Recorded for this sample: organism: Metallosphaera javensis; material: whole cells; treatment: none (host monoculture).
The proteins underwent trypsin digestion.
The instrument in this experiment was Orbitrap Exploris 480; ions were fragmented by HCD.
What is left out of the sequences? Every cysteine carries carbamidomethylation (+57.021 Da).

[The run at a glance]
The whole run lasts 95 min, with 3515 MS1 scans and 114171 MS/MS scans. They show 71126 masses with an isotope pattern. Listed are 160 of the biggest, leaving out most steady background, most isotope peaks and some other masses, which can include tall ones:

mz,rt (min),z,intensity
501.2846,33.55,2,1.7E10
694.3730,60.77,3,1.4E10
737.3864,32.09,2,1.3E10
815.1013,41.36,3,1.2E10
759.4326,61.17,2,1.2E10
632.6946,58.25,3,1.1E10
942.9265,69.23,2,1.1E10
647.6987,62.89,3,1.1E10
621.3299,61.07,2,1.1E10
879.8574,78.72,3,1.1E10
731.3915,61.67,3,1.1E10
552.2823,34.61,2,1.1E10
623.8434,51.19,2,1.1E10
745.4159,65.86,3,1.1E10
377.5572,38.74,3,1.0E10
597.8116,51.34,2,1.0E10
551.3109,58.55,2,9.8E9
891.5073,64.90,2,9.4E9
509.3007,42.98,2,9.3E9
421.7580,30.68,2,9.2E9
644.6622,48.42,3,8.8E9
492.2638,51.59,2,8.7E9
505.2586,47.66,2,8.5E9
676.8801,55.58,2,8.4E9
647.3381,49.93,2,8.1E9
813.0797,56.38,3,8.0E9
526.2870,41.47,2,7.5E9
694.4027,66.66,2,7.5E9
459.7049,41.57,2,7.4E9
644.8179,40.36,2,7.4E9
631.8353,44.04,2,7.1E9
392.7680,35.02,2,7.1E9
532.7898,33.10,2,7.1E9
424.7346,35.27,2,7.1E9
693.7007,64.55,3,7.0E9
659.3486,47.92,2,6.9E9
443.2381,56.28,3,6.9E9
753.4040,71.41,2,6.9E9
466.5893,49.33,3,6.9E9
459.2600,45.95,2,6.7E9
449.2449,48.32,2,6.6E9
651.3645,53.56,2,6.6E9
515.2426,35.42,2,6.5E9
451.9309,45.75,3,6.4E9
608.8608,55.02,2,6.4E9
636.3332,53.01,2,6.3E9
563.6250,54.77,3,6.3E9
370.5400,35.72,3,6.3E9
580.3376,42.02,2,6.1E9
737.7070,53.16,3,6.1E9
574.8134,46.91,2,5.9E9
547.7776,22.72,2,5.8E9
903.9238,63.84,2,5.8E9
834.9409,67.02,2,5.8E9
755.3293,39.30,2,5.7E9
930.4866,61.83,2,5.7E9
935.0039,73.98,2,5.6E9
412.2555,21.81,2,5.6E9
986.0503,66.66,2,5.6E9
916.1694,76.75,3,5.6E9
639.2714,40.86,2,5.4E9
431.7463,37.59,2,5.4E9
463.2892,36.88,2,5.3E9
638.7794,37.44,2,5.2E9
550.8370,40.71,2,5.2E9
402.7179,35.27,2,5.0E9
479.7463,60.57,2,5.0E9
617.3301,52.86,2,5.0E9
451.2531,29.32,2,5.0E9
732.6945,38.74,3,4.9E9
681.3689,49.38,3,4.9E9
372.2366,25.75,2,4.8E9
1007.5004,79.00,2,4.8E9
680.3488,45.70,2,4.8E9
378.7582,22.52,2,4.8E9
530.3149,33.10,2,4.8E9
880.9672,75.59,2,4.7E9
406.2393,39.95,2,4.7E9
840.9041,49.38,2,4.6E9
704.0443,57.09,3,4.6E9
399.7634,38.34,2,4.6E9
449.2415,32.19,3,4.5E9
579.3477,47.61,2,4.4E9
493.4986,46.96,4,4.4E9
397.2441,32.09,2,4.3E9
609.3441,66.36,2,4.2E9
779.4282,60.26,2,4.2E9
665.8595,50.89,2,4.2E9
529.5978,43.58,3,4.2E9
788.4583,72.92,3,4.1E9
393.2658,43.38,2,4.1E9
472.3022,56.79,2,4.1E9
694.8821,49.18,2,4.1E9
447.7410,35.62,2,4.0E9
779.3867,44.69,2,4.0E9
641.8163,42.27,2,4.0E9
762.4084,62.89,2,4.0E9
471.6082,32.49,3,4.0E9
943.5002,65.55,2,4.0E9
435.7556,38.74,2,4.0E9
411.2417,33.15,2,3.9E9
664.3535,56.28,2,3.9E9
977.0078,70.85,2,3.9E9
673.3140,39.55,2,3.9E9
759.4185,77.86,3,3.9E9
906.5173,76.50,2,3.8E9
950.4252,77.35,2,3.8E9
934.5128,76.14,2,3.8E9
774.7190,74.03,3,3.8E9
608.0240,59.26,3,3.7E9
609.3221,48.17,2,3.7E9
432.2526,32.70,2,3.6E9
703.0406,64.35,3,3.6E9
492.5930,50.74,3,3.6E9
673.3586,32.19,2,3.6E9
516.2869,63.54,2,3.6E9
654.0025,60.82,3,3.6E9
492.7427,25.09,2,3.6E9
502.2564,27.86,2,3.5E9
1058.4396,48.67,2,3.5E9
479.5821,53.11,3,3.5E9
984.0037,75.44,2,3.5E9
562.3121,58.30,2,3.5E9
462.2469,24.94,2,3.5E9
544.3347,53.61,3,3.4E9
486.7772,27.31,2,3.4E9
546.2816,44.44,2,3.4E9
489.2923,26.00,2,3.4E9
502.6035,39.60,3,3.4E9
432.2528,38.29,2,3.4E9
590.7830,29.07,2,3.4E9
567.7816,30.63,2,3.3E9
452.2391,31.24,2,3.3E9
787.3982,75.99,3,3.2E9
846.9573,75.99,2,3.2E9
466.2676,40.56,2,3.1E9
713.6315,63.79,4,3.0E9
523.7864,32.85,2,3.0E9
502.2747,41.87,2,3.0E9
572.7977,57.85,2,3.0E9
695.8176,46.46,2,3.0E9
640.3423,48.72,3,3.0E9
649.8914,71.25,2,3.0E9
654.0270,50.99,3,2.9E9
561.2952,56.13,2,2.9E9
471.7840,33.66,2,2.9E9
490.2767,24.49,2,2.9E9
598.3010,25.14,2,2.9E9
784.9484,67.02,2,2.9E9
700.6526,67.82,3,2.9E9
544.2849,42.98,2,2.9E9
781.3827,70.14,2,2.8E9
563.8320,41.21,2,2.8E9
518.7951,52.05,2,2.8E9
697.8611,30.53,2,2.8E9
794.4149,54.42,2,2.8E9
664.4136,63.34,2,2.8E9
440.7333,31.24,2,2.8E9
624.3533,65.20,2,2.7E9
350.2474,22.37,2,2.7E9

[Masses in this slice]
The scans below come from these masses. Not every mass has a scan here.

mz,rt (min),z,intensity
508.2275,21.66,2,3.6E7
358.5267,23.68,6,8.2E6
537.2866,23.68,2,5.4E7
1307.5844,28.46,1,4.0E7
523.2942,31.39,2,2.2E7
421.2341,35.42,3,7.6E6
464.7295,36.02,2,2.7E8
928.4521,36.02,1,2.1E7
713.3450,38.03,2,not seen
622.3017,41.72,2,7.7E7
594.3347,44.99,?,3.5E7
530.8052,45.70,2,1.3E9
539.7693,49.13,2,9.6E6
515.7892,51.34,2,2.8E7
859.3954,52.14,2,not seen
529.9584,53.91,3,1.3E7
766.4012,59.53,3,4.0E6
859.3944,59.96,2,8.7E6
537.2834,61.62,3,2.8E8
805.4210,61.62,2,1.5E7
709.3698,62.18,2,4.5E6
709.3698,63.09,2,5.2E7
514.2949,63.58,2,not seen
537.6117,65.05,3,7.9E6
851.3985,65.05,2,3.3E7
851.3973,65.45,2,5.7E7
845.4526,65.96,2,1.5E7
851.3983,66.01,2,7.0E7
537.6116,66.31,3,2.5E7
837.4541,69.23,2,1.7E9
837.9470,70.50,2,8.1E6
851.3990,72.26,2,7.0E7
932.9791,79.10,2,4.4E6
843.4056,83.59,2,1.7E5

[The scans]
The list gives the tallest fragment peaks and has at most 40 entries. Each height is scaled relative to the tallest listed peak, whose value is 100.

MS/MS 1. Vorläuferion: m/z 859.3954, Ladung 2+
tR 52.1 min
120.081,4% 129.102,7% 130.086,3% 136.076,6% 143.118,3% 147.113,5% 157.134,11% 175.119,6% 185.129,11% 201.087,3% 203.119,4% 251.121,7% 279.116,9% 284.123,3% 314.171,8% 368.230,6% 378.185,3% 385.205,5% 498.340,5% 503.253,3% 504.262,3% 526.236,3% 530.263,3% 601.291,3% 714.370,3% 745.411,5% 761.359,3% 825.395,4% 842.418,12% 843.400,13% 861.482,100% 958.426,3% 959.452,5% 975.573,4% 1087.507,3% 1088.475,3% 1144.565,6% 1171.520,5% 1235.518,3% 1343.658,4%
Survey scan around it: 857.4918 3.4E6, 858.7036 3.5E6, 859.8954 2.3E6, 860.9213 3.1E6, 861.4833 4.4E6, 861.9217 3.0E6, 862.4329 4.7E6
Interpreted peaks: 147.113: y1 +K | 526.236: y4 +M[Oxidation]TM | 185.129: b2 +AL | 314.171: b3 +E | 385.205: b4 +A | 129.102: y1-18 | 130.086: y1-17 | 157.134: a2 | 120.081: immonium F
Putative peptide: ALEAVM[Oxidation]EGFEVM[Oxidation]TMK, tentative; alternatively ALEAVM[Oxidation]EGFEVMTM[Oxidation]K, doubtful

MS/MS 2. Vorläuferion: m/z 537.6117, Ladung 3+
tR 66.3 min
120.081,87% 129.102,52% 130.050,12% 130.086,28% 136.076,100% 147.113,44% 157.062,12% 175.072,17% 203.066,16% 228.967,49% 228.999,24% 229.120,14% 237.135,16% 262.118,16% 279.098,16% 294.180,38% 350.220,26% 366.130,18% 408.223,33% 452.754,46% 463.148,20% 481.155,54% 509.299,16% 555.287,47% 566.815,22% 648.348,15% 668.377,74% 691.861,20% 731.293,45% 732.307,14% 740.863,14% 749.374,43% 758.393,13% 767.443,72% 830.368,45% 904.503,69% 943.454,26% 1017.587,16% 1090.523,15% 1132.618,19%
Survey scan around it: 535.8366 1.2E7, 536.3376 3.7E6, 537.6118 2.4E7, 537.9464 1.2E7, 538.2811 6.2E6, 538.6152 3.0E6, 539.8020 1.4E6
Interpreted peaks: 147.113: y1 +K | 294.180: y2 +F | 408.223: y3 +N | 555.287: y4 +F | 668.377: y5 +I | 767.443: y6 +V | 904.503: y7 +H | 452.754: y7(2+) | 1017.587: y8 +I | 509.299: y8(2+) | 1132.618: y9 +D | 566.815: y9(2+) | 648.348: y10(2+) +Y | 691.861: y11(2+) +S | 749.374: y12(2+) +N[Deamidated] | 229.120: b2 +IN[Deamidated] | 943.454: b8 | 129.102: y1-18 | 130.086: y1-17 | 740.863: y12-17(2+) | 175.072: internal-N[Deamidated]S-28 | 203.066: internal-N[Deamidated]S | 237.135: internal-HV | 262.118: internal-FN | 279.098: internal-YD | 350.220: internal-IHV | 366.130: internal-N[Deamidated]SY | 481.155: internal-N[Deamidated]SYD | 120.081: immonium F | 136.076: immonium Y
Putative peptide: IN[Deamidated]SYDIHVIFNFK, confident

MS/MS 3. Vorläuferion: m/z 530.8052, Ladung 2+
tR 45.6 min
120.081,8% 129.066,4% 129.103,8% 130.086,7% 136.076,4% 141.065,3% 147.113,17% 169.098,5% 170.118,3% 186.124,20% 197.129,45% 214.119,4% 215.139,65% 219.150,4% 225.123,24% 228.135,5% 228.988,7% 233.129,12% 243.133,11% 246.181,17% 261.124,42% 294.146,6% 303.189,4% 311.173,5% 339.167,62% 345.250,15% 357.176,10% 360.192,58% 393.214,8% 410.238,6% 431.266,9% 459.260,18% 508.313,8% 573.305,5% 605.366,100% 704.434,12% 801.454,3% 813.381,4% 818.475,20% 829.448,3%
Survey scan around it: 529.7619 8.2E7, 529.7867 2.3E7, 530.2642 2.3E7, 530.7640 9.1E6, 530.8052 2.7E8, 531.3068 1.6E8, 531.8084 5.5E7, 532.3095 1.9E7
Interpreted peaks: 147.113: y1 +K | 246.181: y2 +V | 345.250: y3 +V | 508.313: y4 +Y | 605.366: y5 +P | 303.189: y5(2+) | 704.434: y6 +V | 818.475: y7 +N | 243.133: b2 +EL | 357.176: b3 +N | 129.103: y1-18 | 130.086: y1-17 | 801.454: y7-17 | 225.123: b2-18 | 339.167: b3-18 | 215.139: a2 | 186.124: internal-NV-28 | 197.129: internal-VP | 214.119: internal-NV | 228.135: internal-LN | 233.129: internal-PY-28 | 261.124: internal-PY | 311.173: internal-NVP | 360.192: internal-VPY | 459.260: internal-VPYV | 136.076: immonium Y
Putative peptide: ELNVPYVVK, confident

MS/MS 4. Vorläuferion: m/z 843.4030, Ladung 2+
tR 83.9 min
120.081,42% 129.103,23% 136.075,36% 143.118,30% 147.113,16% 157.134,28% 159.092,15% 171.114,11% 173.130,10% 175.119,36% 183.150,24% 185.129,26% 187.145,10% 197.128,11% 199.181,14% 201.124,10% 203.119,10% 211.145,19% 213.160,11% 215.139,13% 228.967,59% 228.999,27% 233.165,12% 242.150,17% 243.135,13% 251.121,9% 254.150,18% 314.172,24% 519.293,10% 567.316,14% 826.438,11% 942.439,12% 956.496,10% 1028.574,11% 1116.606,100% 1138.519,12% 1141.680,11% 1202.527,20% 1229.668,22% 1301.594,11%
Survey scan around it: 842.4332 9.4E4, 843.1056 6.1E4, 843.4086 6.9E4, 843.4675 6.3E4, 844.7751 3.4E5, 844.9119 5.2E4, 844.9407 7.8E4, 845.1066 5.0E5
Interpreted peaks: 147.113: y1 +K | 942.439: y8 | 1202.527: y10 +ME | 1301.594: y11 +V | 185.129: b2 +AL | 314.172: b3 +E | 129.103: y1-18 | 157.134: a2 | 120.081: immonium F
Putative peptide: ALEAVMEGFEVMTMK, fairly confident

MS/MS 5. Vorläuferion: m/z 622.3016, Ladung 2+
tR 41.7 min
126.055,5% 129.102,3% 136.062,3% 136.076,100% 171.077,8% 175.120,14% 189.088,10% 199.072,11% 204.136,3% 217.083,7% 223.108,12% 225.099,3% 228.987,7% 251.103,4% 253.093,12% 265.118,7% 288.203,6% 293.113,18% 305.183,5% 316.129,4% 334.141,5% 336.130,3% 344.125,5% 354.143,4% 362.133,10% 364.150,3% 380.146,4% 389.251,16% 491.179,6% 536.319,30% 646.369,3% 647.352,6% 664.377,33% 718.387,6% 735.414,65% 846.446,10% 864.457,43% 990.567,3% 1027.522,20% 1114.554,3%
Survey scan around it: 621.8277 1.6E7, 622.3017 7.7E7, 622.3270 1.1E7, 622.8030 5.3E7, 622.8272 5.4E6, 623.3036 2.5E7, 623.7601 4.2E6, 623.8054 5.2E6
Interpreted peaks: 175.120: y1 +R | 288.203: y2 +I | 389.251: y3 +T | 536.319: y4 +F | 664.377: y5 +Q | 735.414: y6 +A | 864.457: y7 +E | 1027.522: y8 +Y | 1114.554: y9 +S | 217.083: b2 +ES | 380.146: b3 +Y | 646.369: y5-18 | 647.352: y5-17 | 718.387: y6-17 | 846.446: y7-18 | 199.072: b2-18 | 362.133: b3-18 | 491.179: b4-18 | 189.088: a2 | 223.108: internal-SY-28 | 251.103: internal-SY | 265.118: internal-YE-28 | 293.113: internal-YE | 364.150: internal-YEA | 136.076: immonium Y
Putative peptide: ESYEAQFTIR, confident

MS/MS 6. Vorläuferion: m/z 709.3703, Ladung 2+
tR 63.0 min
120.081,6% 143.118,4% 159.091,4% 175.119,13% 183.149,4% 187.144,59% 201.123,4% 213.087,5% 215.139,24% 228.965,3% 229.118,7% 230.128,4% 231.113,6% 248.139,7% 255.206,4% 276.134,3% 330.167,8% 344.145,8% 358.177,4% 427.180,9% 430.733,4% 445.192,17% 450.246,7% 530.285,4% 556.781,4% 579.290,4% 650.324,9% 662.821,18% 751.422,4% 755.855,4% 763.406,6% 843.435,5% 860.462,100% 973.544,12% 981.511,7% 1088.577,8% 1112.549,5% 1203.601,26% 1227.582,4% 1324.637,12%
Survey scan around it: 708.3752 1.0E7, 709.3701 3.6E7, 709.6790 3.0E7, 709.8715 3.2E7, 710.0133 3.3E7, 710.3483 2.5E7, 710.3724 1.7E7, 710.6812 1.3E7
Interpreted peaks: 175.119: y1 +R | 450.246: y3 +FQ | 579.290: y4 +E | 650.324: y5 +A | 763.406: y6 +L | 860.462: y7 +P | 430.733: y7(2+) | 973.544: y8 +L | 1088.577: y9 +D | 1203.601: y10 +D | 215.139: b2 +TL | 330.167: b3 +D | 445.192: b4 +D | 843.435: y7-17 | 427.180: b4-18 | 187.144: a2 | 201.123: internal-LD-28 | 229.118: internal-LD | 248.139: internal-FQ-28 | 276.134: internal-FQ | 344.145: internal-LDD | 120.081: immonium F
Putative peptide: TLDDLPLAEFQR, confident

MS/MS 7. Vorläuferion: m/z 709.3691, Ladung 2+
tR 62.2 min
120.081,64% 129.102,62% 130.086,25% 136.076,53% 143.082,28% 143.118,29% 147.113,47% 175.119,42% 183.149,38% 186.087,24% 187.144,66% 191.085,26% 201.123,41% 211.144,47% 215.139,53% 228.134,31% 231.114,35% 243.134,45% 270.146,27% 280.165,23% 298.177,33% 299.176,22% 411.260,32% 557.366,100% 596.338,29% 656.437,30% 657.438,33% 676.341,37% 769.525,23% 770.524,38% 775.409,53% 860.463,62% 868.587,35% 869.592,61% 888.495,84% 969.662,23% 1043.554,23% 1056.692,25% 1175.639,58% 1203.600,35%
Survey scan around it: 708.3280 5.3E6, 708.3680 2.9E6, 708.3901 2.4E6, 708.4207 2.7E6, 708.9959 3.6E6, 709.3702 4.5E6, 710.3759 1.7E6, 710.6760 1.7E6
The same precursor as scan 6. Recurring here: that scan's b2, y1, y7 and y10.
Interpreted peaks: 175.119: y1 +R | 860.463: y7 | 1203.600: y10 +DDL | 215.139: b2 +TL | 187.144: a2 | 120.081: immonium F
Putative peptide: TLDDLPLAEFQR, fairly confident

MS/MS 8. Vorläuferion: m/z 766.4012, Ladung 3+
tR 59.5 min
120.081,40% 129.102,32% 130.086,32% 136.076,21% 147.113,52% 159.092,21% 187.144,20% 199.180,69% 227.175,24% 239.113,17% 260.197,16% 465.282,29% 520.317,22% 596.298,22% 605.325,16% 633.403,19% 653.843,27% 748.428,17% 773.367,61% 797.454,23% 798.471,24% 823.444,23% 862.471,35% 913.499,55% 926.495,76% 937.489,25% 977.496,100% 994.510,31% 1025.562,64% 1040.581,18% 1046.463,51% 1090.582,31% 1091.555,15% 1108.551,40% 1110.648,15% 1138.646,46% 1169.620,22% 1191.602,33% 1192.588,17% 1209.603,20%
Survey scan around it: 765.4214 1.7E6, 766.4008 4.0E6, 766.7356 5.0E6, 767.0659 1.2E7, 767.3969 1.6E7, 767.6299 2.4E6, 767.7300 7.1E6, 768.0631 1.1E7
Interpreted peaks: 147.113: y1 +K | 773.367: y7 | 1046.463: y10 +GTD | 797.454: b7 | 926.495: b8 +E | 1025.562: b9 +V | 1138.646: b10 +L | 129.102: y1-18 | 130.086: y1-17 | 1110.648: a10
Putative peptide: RLVLEADEVLIGTDPDVEGEK, fairly confident
Apparently also in the isolation window: IITHPNFNGNTLDNDIM[Oxidation]LIK (3+, m/z 767.06): 227.175: b2 | 260.197: y2 | 465.282: b4 | 520.317: y4 | 633.403: y5 | 748.428: y6 | 823.444: b7 | 862.471: y7 | 937.489: b8 | 977.496: y8 | 994.510: b9 | 1090.582: y9 | 1108.551: b10 | 1209.603: b11

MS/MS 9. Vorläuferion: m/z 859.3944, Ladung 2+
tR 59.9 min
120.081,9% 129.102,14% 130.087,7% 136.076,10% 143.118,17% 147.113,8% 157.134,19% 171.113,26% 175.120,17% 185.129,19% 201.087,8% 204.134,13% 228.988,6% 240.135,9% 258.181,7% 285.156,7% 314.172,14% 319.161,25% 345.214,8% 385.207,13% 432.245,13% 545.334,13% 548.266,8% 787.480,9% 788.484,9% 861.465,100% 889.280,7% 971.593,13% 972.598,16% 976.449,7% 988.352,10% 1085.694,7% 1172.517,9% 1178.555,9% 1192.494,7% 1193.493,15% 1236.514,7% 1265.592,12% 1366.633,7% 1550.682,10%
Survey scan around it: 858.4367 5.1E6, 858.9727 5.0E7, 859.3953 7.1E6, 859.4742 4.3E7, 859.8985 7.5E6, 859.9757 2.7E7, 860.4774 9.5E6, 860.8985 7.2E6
Compared with scan 4, the neutral mass is about 31.98 Da heavier. Recurring here: scan 4's b2, b3 and y1.
Interpreted peaks: 147.113: y1 +K | 185.129: b2 +AL | 314.172: b3 +E | 385.207: b4 +A | 129.102: y1-18 | 130.087: y1-17 | 157.134: a2 | 120.081: immonium F
Putative peptide: ALEAVM[Oxidation]EGFEVM[Oxidation]TMK, tentative; alternatively ALEAVM[Oxidation]EGFEVMTM[Oxidation]K, doubtful; alternatively ALEAVMEGFEVM[Oxidation]TM[Oxidation]K, doubtful

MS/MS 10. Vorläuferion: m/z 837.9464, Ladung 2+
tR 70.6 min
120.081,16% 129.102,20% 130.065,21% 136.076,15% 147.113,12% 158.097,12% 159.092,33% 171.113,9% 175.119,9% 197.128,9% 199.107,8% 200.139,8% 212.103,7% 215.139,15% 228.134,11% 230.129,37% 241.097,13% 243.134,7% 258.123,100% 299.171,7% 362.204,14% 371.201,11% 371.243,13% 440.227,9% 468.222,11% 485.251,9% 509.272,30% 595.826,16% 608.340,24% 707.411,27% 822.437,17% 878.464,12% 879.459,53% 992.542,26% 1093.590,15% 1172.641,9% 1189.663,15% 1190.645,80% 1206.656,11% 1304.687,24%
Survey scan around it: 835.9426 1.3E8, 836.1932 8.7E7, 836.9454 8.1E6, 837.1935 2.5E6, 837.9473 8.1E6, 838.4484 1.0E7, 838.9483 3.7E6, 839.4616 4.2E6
Interpreted peaks: 147.113: y1 +K | 362.204: y4 +GSA | 509.272: y5 +F | 608.340: y6 +V | 707.411: y7 +V | 822.437: y8 +N[Deamidated] | 879.459: y9 +G | 992.542: y10 +L | 1093.590: y11 +T | 1190.645: y12 +P | 595.826: y12(2+) | 1304.687: y13 +N | 258.123: b2 +WA | 485.251: b4 +IN | 129.102: y1-18 | 200.139: y2-18 | 1172.641: y12-18 | 468.222: b4-17 | 230.129: a2 | 171.113: internal-LG | 197.128: internal-TL-18 | 199.107: internal-PT | 212.103: internal-NP | 215.139: internal-TL | 228.134: internal-IN | 299.171: internal-AIN | 120.081: immonium F | 159.092: immonium W
Putative peptide: WAINPTLGN[Deamidated]VVFGSAK, confident

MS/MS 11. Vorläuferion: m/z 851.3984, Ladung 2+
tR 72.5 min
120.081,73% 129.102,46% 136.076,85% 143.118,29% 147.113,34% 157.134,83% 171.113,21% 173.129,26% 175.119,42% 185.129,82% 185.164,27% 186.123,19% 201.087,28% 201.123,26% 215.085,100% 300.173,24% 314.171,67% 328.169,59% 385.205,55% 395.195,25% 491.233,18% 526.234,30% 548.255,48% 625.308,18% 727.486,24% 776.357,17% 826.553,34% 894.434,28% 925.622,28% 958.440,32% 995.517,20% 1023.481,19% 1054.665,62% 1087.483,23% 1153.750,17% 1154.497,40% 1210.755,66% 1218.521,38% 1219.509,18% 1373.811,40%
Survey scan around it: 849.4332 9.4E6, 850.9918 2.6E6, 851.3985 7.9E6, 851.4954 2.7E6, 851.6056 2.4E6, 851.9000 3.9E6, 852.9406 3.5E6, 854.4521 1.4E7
Against scan 4, the neutral mass is about 15.99 Da heavier. The peaks in common include scan 4's b2, b3 and y1. Moved by the same mass: that scan's y8 to 958.440, y10 to 1218.521.
Interpreted peaks: 147.113: y1 +K | 395.195: y3 +TM[Oxidation] | 526.234: y4 +M | 625.308: y5 +V | 958.440: y8 +GFE | 1087.483: y9 +E | 1218.521: y10 +M | 185.129: b2 +AL | 314.171: b3 +E | 385.205: b4 +A | 129.102: y1-18 | 894.434: y8-64 | 1023.481: y9-64 | 157.134: a2 | 120.081: immonium F
Putative peptide: ALEAVMEGFEVMTM[Oxidation]K, fairly confident; alternatively ALEAVMEGFEVM[Oxidation]TMK, doubtful

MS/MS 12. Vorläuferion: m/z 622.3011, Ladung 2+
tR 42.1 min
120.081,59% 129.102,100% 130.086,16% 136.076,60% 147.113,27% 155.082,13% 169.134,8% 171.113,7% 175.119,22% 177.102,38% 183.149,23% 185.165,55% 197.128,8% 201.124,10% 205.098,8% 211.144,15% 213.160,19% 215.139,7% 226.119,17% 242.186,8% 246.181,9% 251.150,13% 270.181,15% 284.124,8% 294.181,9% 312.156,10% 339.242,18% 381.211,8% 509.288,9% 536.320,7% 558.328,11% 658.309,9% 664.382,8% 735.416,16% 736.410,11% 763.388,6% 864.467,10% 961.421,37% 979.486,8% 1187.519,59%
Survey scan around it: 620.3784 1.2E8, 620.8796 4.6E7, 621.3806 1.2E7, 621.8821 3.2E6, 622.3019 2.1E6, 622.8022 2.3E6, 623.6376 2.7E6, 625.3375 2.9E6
The same precursor as scan 5 and at about the same time. Shared peaks include scan 5's y1, y4, y5, y6 and y7.
Interpreted peaks: 175.119: y1 +R | 536.320: y4 +FTI | 664.382: y5 +Q | 735.416: y6 +A | 864.467: y7 +E | 120.081: immonium F | 136.076: immonium Y
Putative peptide: ESYEAQFTIR, confident

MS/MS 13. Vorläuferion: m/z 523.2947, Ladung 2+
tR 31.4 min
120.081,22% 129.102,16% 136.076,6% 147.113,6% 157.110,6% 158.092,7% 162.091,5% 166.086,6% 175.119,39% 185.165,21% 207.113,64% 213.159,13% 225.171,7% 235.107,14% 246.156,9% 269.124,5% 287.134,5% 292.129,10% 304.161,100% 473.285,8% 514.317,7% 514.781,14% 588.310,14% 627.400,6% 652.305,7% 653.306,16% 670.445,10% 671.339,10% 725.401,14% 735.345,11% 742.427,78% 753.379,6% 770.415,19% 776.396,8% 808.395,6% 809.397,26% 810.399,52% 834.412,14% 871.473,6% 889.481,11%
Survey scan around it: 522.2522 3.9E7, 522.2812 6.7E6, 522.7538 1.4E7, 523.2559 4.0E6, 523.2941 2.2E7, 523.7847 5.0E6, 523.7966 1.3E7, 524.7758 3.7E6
Interpreted peaks: 175.119: y1 +R | 304.161: y2 +E | 776.396: y6 | 889.481: y7 +I | 514.317: b4 | 627.400: b5 +L | 742.427: b6 +D | 871.473: b7 +E | 157.110: y1-18 | 158.092: y1-17 | 287.134: y2-17 | 725.401: b6-17 | 514.781: precursor-17(2+)
Putative peptide: RIMILDER, confident
Apparently also in the isolation window: LVVM[Oxidation]DAINR (2+, m/z 523.79): 213.159: b2 | 473.285: y4 | 588.310: y5 | 735.345: y6 | 834.412: y7

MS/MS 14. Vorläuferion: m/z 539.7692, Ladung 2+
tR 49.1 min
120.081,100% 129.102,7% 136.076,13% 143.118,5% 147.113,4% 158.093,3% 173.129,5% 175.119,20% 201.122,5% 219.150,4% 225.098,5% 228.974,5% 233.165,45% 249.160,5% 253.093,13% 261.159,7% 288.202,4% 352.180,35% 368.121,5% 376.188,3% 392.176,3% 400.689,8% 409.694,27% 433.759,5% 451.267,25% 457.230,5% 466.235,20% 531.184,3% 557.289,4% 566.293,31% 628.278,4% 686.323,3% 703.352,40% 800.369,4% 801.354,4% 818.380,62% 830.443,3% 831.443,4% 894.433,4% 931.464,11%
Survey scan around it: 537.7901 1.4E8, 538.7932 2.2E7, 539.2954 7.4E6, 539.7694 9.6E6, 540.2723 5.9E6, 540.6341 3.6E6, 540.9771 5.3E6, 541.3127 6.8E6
Interpreted peaks: 175.119: y1 +R | 288.202: y2 +L | 451.267: y3 +Y | 566.293: y4 +D | 703.352: y5 +H | 352.180: y5(2+) | 818.380: y6 +D | 409.694: y6(2+) | 931.464: y7 +L | 466.235: y7(2+) | 261.159: b2 +FL | 376.188: b3 +D | 628.278: b5 +HD | 158.093: y1-17 | 686.323: y5-17 | 800.369: y6-18 | 801.354: y6-17 | 400.689: y6-18(2+) | 457.230: y7-18(2+) | 233.165: a2 | 225.098: internal-DH-28 | 253.093: internal-DH | 368.121: internal-DHD | 531.184: internal-DHDY | 120.081: immonium F | 136.076: immonium Y
Putative peptide: FLDHDYLR, confident

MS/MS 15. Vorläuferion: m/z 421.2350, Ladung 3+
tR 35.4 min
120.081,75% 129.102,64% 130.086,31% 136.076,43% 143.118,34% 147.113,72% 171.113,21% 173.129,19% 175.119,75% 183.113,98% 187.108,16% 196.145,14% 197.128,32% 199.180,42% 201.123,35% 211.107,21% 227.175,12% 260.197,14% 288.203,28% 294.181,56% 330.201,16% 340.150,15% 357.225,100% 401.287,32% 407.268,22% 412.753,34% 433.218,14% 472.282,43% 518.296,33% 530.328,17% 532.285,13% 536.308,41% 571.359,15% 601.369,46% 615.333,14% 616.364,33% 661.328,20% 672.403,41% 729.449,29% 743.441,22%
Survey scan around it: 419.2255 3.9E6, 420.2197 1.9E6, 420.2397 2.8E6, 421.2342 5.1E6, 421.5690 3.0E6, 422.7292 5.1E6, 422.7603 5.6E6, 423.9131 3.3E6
Interpreted peaks: 175.119: y1 +R | 288.203: y2 +L | 401.287: y3 +I | 530.328: y4 +E | 601.369: y5 +A | 433.218: b3 +FRE | 532.285: b4 +V | 661.328: b5 +E | 120.081: immonium F
Putative peptide: FREVEAEILR, confident

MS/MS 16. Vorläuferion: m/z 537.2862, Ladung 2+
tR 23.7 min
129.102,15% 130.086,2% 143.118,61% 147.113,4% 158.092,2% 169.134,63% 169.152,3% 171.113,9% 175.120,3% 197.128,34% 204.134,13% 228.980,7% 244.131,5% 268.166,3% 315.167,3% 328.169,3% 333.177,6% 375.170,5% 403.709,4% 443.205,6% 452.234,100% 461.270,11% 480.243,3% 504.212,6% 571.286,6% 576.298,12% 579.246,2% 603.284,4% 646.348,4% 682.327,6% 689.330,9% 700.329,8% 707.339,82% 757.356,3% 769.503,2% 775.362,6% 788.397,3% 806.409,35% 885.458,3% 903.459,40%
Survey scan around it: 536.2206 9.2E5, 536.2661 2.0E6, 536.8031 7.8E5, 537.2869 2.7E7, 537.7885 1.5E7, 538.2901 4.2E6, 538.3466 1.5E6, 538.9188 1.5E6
Interpreted peaks: -
Putative peptide: unassigned

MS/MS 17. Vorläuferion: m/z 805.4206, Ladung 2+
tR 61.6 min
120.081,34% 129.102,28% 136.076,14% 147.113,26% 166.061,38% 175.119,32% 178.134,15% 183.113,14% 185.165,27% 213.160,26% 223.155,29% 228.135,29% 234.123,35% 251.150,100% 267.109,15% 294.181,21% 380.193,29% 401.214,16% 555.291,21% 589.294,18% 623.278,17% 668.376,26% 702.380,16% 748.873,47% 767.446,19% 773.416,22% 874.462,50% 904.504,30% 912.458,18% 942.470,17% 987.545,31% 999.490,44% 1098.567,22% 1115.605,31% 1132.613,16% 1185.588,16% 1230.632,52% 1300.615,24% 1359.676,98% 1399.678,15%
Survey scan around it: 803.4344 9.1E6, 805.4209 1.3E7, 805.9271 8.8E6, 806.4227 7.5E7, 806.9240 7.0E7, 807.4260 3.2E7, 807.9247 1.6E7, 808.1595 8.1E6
Against scan 2, this peptide measures about 0.99 Da lighter. Shared peaks include that scan's y1, y2, y4, y5, y6, y7 and y9. Moved by the same mass, divided by the ion's charge: that scan's b2 to 228.135, b8 to 942.470, y12(2+) to 748.873.
Interpreted peaks: 147.113: y1 +K | 294.181: y2 +F | 555.291: y4 +FN | 668.376: y5 +I | 767.446: y6 +V | 904.504: y7 +H | 1132.613: y9 +DI | 748.873: y12(2+) +NSY | 228.135: b2 +IN | 942.470: b8 | 129.102: y1-18 | 1185.588: b10-17 | 120.081: immonium F | 136.076: immonium Y
Putative peptide: INSYDIHVIFNFK, confident

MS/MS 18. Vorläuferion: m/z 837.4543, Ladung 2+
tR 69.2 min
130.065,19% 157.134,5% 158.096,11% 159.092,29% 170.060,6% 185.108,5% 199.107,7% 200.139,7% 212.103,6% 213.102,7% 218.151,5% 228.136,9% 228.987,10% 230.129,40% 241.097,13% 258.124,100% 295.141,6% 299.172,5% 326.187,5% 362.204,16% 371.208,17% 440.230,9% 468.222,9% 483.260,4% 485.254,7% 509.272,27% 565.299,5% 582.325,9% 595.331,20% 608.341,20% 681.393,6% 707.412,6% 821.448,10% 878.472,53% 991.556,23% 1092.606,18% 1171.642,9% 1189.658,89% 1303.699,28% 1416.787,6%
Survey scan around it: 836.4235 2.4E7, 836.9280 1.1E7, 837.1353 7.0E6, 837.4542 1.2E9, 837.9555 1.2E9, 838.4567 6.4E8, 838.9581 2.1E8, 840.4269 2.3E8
Against scan 10, this peptide measures about 0.98 Da lighter. Shared peaks include that scan's b2, b4, y4, y5, y6 and y7. Moved by the same mass: scan 10's y8 to 821.448, y9 to 878.472, y10 to 991.556, y11 to 1092.606, y12 to 1189.658.
Interpreted peaks: 218.151: y2 +AK | 362.204: y4 +GS | 509.272: y5 +F | 608.341: y6 +V | 707.412: y7 +V | 821.448: y8 +N | 878.472: y9 +G | 991.556: y10 +L | 1092.606: y11 +T | 1189.658: y12 +P | 595.331: y12(2+) | 1303.699: y13 +N | 1416.787: y14 +I | 258.124: b2 +WA | 371.208: b3 +I | 485.254: b4 +N | 200.139: y2-18 | 1171.642: y12-18 | 468.222: b4-17 | 230.129: a2 | 199.107: internal-PT | 212.103: internal-NP | 228.136: internal-IN | 299.172: internal-AIN | 483.260: internal-PTLGN | 582.325: internal-PTLGNV | 159.092: immonium W
Putative peptide: WAINPTLGNVVFGSAK, confident

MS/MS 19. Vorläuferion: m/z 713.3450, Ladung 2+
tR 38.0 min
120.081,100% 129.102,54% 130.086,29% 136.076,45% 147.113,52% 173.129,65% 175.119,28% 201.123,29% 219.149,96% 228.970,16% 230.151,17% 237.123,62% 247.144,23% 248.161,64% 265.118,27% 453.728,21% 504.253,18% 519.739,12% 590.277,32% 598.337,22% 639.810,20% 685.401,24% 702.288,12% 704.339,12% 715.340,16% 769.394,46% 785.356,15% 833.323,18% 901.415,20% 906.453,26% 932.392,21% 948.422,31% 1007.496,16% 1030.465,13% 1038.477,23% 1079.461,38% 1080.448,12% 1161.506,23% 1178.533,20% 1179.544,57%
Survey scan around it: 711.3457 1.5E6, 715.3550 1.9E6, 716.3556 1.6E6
Interpreted peaks: 147.113: y1 +K | 248.161: y2 +T | 769.394: y7 | 906.453: y8 +H | 453.728: y8(2+) | 1007.496: y9 +T | 504.253: y9(2+) | 1179.544: y11 +GD | 590.277: y11(2+) | 639.810: y12(2+) +V | 247.144: b2 +FV | 785.356: b8 | 1079.461: b10 +FM[Oxidation] | 1178.533: b11 +V | 129.102: y1-18 | 130.086: y1-17 | 230.151: y2-18 | 219.149: a2 | 704.339: precursor-18(2+) | 173.129: internal-VT-28 | 201.123: internal-VT | 120.081: immonium F
Putative peptide: FVGDTHGAFM[Oxidation]VTK, confident

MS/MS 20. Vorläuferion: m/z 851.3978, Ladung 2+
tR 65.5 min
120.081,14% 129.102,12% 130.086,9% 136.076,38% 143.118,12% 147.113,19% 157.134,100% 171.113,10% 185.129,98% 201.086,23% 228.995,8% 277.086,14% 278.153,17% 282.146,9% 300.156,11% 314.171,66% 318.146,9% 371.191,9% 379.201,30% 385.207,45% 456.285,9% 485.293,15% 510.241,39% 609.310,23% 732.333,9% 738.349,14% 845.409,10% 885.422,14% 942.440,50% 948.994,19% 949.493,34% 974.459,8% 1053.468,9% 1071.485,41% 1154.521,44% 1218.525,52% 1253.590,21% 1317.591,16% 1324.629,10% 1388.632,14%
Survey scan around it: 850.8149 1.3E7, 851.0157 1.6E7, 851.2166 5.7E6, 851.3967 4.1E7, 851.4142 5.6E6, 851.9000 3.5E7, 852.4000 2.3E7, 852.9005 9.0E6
The same precursor as scan 11, but 7 min earlier. A modification may sit on another residue here, which would move the fragments between the two sites. The peaks in common include that scan's b2, b3, b4, y1 and y10.
Interpreted peaks: 147.113: y1 +K | 278.153: y2 +M | 379.201: y3 +T | 510.241: y4 +M | 609.310: y5 +V | 738.349: y6 +E | 885.422: y7 +F | 942.440: y8 +G | 1071.485: y9 +E | 1218.525: y10 +M[Oxidation] | 1317.591: y11 +V | 1388.632: y12 +A | 185.129: b2 +AL | 314.171: b3 +E | 385.207: b4 +A | 129.102: y1-18 | 130.086: y1-17 | 1053.468: y9-18 | 1154.521: y10-64 | 1253.590: y11-64 | 1324.629: y12-64 | 157.134: a2 | 143.118: internal-AV-28 | 171.113: internal-AV | 201.086: internal-EA | 277.086: internal-M[Oxidation]E | 282.146: internal-EAV-18 | 300.156: internal-EAV | 318.146: internal-AVM[Oxidation] | 120.081: immonium F
Putative peptide: ALEAVM[Oxidation]EGFEVMTMK, confident

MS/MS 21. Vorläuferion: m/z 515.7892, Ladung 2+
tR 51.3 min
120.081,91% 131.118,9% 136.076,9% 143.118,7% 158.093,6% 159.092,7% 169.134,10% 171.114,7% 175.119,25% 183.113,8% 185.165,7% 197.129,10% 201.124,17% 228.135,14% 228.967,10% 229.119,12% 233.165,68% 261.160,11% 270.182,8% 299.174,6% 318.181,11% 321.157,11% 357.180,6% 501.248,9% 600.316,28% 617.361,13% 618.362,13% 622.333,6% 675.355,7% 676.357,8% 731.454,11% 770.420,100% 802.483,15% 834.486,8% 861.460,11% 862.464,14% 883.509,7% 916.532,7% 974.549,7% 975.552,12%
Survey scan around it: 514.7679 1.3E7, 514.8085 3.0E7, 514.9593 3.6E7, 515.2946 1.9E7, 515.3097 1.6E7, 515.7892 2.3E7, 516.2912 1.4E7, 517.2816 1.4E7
Interpreted peaks: 175.119: y1 +R | 501.248: y3 +YY | 600.316: y4 +V | 770.420: y6 +GI | 883.509: y7 +I | 261.160: b2 +FI | 318.181: b3 +G | 158.093: y1-17 | 321.157: y2-17 | 233.165: a2 | 143.118: internal-IG-28 | 171.114: internal-IG | 270.182: internal-GIV | 120.081: immonium F | 136.076: immonium Y
Putative peptide: FIGIVYYR, confident

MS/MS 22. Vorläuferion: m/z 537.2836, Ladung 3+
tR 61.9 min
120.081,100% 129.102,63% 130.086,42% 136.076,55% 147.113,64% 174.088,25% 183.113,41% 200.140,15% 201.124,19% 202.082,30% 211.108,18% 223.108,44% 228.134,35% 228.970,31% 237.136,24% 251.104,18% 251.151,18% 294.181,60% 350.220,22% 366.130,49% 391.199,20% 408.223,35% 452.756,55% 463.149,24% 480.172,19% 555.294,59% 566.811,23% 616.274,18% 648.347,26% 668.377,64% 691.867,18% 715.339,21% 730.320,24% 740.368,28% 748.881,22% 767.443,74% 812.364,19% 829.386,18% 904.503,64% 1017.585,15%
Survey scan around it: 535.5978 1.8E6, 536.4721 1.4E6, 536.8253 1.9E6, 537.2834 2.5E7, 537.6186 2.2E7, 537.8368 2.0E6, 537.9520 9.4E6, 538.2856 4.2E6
Same neutral mass as scan 17, in a different charge state and at about the same time. Recurring here: scan 17's b2, y1, y2, y4, y5, y6, y7 and y12(2+).
Interpreted peaks: 147.113: y1 +K | 294.181: y2 +F | 408.223: y3 +N | 555.294: y4 +F | 668.377: y5 +I | 767.443: y6 +V | 904.503: y7 +H | 452.756: y7(2+) | 1017.585: y8 +I | 566.811: y9(2+) +D | 648.347: y10(2+) +Y | 691.867: y11(2+) +S | 748.881: y12(2+) +N | 228.134: b2 +IN | 129.102: y1-18 | 130.086: y1-17 | 391.199: y3-17 | 740.368: y12-17(2+) | 211.108: b2-17 | 200.140: a2 | 174.088: internal-NS-28 | 202.082: internal-NS | 223.108: internal-SY-28 | 237.136: internal-HV | 251.104: internal-SY | 251.151: internal-IH | 350.220: internal-IHV | 366.130: internal-SYD | 480.172: internal-NSYD | 120.081: immonium F | 136.076: immonium Y
Putative peptide: INSYDIHVIFNFK, confident

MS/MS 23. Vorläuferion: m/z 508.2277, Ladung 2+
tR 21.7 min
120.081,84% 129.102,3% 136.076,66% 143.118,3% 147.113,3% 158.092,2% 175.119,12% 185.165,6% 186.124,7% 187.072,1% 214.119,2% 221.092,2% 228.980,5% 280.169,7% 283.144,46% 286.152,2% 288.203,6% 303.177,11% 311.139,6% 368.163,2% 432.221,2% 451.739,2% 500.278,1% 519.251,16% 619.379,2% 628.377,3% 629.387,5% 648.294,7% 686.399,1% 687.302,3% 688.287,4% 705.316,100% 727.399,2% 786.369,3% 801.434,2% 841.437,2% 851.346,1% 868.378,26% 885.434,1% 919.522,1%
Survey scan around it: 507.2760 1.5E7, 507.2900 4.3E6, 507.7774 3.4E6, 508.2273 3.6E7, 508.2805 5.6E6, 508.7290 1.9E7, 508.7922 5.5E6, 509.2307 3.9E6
Interpreted peaks: 175.119: y1 +R | 303.177: y2 +Q | 432.221: y3 +E | 519.251: y4 +S | 648.294: y5 +E | 705.316: y6 +G | 868.378: y7 +Y | 311.139: b2 +FY | 368.163: b3 +G | 158.092: y1-17 | 286.152: y2-17 | 687.302: y6-18 | 688.287: y6-17 | 851.346: y7-17 | 283.144: a2 | 187.072: internal-GE | 221.092: internal-YG | 120.081: immonium F | 136.076: immonium Y
Putative peptide: FYGESEQR, confident

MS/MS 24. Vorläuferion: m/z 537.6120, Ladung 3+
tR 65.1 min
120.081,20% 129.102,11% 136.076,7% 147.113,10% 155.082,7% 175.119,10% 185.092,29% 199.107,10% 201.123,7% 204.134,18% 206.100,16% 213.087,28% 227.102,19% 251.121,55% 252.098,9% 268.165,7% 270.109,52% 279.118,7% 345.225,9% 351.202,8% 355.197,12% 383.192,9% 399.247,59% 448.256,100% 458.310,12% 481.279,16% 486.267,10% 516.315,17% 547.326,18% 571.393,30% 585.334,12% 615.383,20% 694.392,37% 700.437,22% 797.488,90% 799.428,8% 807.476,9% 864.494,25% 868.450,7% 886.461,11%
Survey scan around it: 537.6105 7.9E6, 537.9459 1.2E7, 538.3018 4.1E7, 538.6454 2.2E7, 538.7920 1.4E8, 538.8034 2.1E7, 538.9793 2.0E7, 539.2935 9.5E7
Interpreted peaks: -
Putative peptide: unknown

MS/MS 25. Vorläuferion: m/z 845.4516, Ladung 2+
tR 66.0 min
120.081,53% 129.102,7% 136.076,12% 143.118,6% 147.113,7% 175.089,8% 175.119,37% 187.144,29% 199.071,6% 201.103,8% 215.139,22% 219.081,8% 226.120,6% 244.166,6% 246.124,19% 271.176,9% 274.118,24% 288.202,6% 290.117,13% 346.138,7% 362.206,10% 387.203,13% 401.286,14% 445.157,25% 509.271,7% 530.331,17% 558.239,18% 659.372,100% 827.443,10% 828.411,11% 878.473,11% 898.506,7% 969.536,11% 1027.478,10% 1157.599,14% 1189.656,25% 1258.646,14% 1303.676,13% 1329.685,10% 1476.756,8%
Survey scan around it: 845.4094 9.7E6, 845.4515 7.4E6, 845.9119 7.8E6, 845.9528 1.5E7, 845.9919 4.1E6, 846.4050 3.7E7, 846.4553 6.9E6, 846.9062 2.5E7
Interpreted peaks: 147.113: y1 +K | 362.206: y4 +GSA | 509.271: y5 +F | 878.473: y9 | 1189.656: y12 +PTL | 274.118: b2 +W[Oxidation]A | 387.203: b3 +I | 129.102: y1-18 | 175.089: a1 | 246.124: a2 | 120.081: immonium F
Putative peptide: W[Oxidation]AINPTLGNVVFGSAK, tentative

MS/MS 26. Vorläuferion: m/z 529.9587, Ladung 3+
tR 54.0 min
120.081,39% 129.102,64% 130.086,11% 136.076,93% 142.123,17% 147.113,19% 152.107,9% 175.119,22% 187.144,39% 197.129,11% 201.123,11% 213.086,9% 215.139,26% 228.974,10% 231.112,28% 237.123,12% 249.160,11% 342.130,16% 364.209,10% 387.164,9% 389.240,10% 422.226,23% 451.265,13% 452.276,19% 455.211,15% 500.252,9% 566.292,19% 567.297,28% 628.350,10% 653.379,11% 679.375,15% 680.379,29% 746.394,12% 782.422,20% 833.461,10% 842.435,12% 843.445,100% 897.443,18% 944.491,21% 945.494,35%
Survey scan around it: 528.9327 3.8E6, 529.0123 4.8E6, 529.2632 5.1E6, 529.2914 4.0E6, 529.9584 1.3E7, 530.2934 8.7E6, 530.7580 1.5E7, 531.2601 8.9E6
Interpreted peaks: 147.113: y1 +K | 389.240: y3 +IE | 746.394: y6 +DEI | 843.445: y7 +P | 422.226: y7(2+) | 129.102: y1-18 | 130.086: y1-17 | 387.164: b3-18 | 500.252: b4-18 | 628.350: b5-18 | 364.209: b6-18(2+) | 342.130: internal-PDE | 455.211: internal-PDEI | 120.081: immonium F
Putative peptide: QFELKVPDEIIEK, fairly confident

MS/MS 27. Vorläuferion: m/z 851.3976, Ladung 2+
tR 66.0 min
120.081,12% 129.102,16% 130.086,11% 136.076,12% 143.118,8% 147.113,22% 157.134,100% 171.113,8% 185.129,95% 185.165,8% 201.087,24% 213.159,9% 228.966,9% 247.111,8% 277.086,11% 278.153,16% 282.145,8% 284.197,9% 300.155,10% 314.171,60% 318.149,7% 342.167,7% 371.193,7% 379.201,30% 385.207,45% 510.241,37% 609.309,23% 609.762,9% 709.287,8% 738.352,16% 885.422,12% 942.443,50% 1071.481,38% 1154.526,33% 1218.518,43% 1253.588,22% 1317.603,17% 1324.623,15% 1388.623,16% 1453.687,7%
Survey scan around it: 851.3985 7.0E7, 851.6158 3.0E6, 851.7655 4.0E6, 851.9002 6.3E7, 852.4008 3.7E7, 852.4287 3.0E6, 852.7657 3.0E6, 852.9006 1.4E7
Same precursor as scan 20 and at about the same time. The peaks in common include scan 20's y4, y5, y6, y7, y8, y9, y10 and y12.
Interpreted peaks: 147.113: y1 +K | 278.153: y2 +M | 379.201: y3 +T | 510.241: y4 +M | 609.309: y5 +V | 738.352: y6 +E | 885.422: y7 +F | 942.443: y8 +G | 1071.481: y9 +E | 1218.518: y10 +M[Oxidation] | 609.762: y10(2+) | 1388.623: y12 +AV | 185.129: b2 +AL | 314.171: b3 +E | 385.207: b4 +A | 129.102: y1-18 | 130.086: y1-17 | 1154.526: y10-64 | 1253.588: y11-64 | 1324.623: y12-64 | 157.134: a2 | 143.118: internal-AV-28 | 171.113: internal-AV | 201.087: internal-EA | 247.111: internal-VM[Oxidation] | 277.086: internal-M[Oxidation]E | 282.145: internal-EAV-18 | 300.155: internal-EAV | 318.149: internal-AVM[Oxidation] | 120.081: immonium F
Putative peptide: ALEAVM[Oxidation]EGFEVMTMK, confident

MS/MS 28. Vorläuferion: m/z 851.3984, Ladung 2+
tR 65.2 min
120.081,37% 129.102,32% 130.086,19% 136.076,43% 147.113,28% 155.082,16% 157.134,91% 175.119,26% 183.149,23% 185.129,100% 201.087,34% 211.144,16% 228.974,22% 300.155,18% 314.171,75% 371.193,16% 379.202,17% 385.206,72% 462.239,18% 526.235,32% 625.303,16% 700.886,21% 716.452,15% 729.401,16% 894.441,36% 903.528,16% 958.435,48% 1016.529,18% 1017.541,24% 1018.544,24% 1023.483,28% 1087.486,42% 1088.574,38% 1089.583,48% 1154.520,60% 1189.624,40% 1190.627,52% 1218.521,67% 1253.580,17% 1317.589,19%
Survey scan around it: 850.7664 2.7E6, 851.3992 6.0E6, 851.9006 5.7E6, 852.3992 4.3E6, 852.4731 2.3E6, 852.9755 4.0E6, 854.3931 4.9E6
Same precursor as scan 11, but 7 min earlier. A modification may sit on another residue here, which would move the fragments between the two sites. Shared peaks include scan 11's b3, b4, y1, y4, y5, y8, y9 and y10.
Interpreted peaks: 147.113: y1 +K | 379.202: y3 +TM | 526.235: y4 +M[Oxidation] | 625.303: y5 +V | 958.435: y8 +GFE | 1087.486: y9 +E | 1218.521: y10 +M | 1317.589: y11 +V | 185.129: b2 +AL | 314.171: b3 +E | 385.206: b4 +A | 129.102: y1-18 | 130.086: y1-17 | 462.239: y4-64 | 894.441: y8-64 | 1023.483: y9-64 | 1154.520: y10-64 | 157.134: a2 | 201.087: internal-EA | 300.155: internal-EAV | 120.081: immonium F
Putative peptide: ALEAVMEGFEVM[Oxidation]TMK, fairly confident

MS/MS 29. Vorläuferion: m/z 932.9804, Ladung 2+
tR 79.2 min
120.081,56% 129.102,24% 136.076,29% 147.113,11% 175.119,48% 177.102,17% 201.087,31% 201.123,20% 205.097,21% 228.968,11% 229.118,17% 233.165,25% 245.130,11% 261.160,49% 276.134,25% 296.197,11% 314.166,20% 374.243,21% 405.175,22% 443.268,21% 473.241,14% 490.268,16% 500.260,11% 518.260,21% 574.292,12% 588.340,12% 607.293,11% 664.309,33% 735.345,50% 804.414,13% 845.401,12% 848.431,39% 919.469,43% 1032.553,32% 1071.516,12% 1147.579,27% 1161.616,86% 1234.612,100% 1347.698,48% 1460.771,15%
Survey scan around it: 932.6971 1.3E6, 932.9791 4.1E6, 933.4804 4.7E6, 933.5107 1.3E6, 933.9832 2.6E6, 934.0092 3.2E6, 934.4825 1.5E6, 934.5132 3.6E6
Interpreted peaks: 175.119: y1 +R | 607.293: y5 | 664.309: y6 +G | 735.345: y7 +A | 848.431: y8 +I | 919.469: y9 +A | 1032.553: y10 +L | 1147.579: y11 +D | 574.292: y11(2+) | 1234.612: y12 +S | 1347.698: y13 +I | 1460.771: y14 +L | 205.097: b2 +GF | 276.134: b3 +A | 405.175: b4 +E | 518.260: b5 +L | 177.102: a2 | 490.268: a5 | 201.087: internal-AE | 201.123: internal-IS | 229.118: internal-DL | 120.081: immonium F
Putative peptide: GFAELISDLAIAGSVMDR, confident

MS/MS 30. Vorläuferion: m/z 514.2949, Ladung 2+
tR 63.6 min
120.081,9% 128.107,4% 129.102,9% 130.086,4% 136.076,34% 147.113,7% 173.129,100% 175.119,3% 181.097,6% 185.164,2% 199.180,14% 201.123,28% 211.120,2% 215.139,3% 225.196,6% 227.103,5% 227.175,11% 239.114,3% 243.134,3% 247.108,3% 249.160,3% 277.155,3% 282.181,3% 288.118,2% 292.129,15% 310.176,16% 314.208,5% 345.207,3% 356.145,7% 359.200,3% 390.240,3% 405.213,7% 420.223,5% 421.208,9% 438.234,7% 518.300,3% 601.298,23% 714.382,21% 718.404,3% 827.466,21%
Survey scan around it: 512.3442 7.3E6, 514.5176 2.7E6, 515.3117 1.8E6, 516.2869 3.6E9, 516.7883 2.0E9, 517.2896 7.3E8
Interpreted peaks: 147.113: y1 +K | 310.176: y2 +Y | 438.234: y3 +Q | 601.298: y4 +Y | 714.382: y5 +L | 827.466: y6 +I | 201.123: b2 +SI | 314.208: b3 +I | 129.102: y1-18 | 130.086: y1-17 | 420.223: y3-18 | 421.208: y3-17 | 173.129: a2 | 199.180: internal-II-28 | 227.175: internal-II | 249.160: internal-LY-28 | 277.155: internal-LY | 292.129: internal-YQ | 390.240: internal-ILY | 405.213: internal-LYQ | 518.300: internal-ILYQ | 136.076: immonium Y
Putative peptide: SIILYQYK, confident

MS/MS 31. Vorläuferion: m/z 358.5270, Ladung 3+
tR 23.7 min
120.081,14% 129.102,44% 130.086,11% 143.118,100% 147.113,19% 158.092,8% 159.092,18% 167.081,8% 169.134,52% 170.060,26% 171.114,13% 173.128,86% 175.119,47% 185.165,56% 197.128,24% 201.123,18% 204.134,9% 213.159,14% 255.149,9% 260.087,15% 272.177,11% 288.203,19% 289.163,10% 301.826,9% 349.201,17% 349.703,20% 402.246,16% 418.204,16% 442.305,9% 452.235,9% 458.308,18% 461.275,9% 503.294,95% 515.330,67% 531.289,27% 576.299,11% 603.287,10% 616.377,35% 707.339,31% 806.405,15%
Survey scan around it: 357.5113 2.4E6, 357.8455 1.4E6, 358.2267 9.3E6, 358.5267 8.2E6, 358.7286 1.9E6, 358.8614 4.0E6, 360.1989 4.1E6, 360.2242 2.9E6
Interpreted peaks: -
Putative peptide: no peptide assigned

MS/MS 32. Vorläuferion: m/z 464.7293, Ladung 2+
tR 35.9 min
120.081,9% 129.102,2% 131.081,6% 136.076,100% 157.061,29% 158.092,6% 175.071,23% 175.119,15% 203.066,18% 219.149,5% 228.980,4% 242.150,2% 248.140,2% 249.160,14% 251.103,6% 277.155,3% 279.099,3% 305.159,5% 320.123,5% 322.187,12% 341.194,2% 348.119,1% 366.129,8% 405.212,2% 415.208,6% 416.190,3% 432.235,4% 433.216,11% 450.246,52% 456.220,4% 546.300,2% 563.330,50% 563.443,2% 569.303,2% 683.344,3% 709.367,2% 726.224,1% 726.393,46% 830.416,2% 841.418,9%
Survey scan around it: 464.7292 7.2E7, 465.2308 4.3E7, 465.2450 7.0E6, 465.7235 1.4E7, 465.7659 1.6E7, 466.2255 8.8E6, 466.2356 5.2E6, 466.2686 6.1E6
Interpreted peaks: 175.119: y1 +R | 322.187: y2 +F | 450.246: y3 +Q | 563.330: y4 +L | 726.393: y5 +Y | 841.418: y6 +D | 203.066: b2 +SD | 366.129: b3 +Y | 158.092: y1-17 | 305.159: y2-17 | 432.235: y3-18 | 433.216: y3-17 | 546.300: y4-17 | 709.367: y5-17 | 348.119: b3-18 | 175.071: a2 | 456.220: precursor-17(2+) | 242.150: internal-LQ | 249.160: internal-YL-28 | 251.103: internal-DY-28 | 277.155: internal-YL | 279.099: internal-DY | 405.212: internal-YLQ | 120.081: immonium F | 136.076: immonium Y
Putative peptide: SDYLQFR, confident

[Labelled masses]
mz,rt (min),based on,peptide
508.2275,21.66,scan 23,FYGESEQR
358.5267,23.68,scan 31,unknown
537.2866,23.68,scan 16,unknown
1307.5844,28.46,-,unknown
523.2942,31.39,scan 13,RIMILDER
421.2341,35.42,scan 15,FREVEAEILR
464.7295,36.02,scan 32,SDYLQFR
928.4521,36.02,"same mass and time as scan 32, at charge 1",SDYLQFR
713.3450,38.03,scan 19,FVGDTHGAFM[Oxidation]VTK
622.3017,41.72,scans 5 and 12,ESYEAQFTIR
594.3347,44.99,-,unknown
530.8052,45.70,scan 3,ELNVPYVVK
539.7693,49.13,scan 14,FLDHDYLR
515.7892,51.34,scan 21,FIGIVYYR
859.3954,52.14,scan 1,ALEAVM[Oxidation]EGFEVM[Oxidation]TMK (site uncertain)
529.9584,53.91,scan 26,QFELKVPDEIIEK
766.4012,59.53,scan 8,RLVLEADEVLIGTDPDVEGEK
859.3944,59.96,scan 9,ALEAVM[Oxidation]EGFEVM[Oxidation]TMK (site uncertain)
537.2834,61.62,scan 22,INSYDIHVIFNFK
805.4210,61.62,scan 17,INSYDIHVIFNFK
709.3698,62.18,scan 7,TLDDLPLAEFQR
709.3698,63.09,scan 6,TLDDLPLAEFQR
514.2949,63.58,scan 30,SIILYQYK
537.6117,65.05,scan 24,unknown
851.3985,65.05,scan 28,ALEAVMEGFEVM[Oxidation]TMK
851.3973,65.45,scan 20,ALEAVM[Oxidation]EGFEVMTMK
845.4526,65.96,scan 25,W[Oxidation]AINPTLGNVVFGSAK (only a guess)
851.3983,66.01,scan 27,ALEAVM[Oxidation]EGFEVMTMK
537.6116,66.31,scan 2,IN[Deamidated]SYDIHVIFNFK
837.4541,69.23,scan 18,WAINPTLGNVVFGSAK
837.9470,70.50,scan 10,WAINPTLGN[Deamidated]VVFGSAK
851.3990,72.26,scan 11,ALEAVMEGFEVMTM[Oxidation]K (site uncertain)
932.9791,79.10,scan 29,GFAELISDLAIAGSVMDR
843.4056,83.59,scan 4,ALEAVMEGFEVMTMK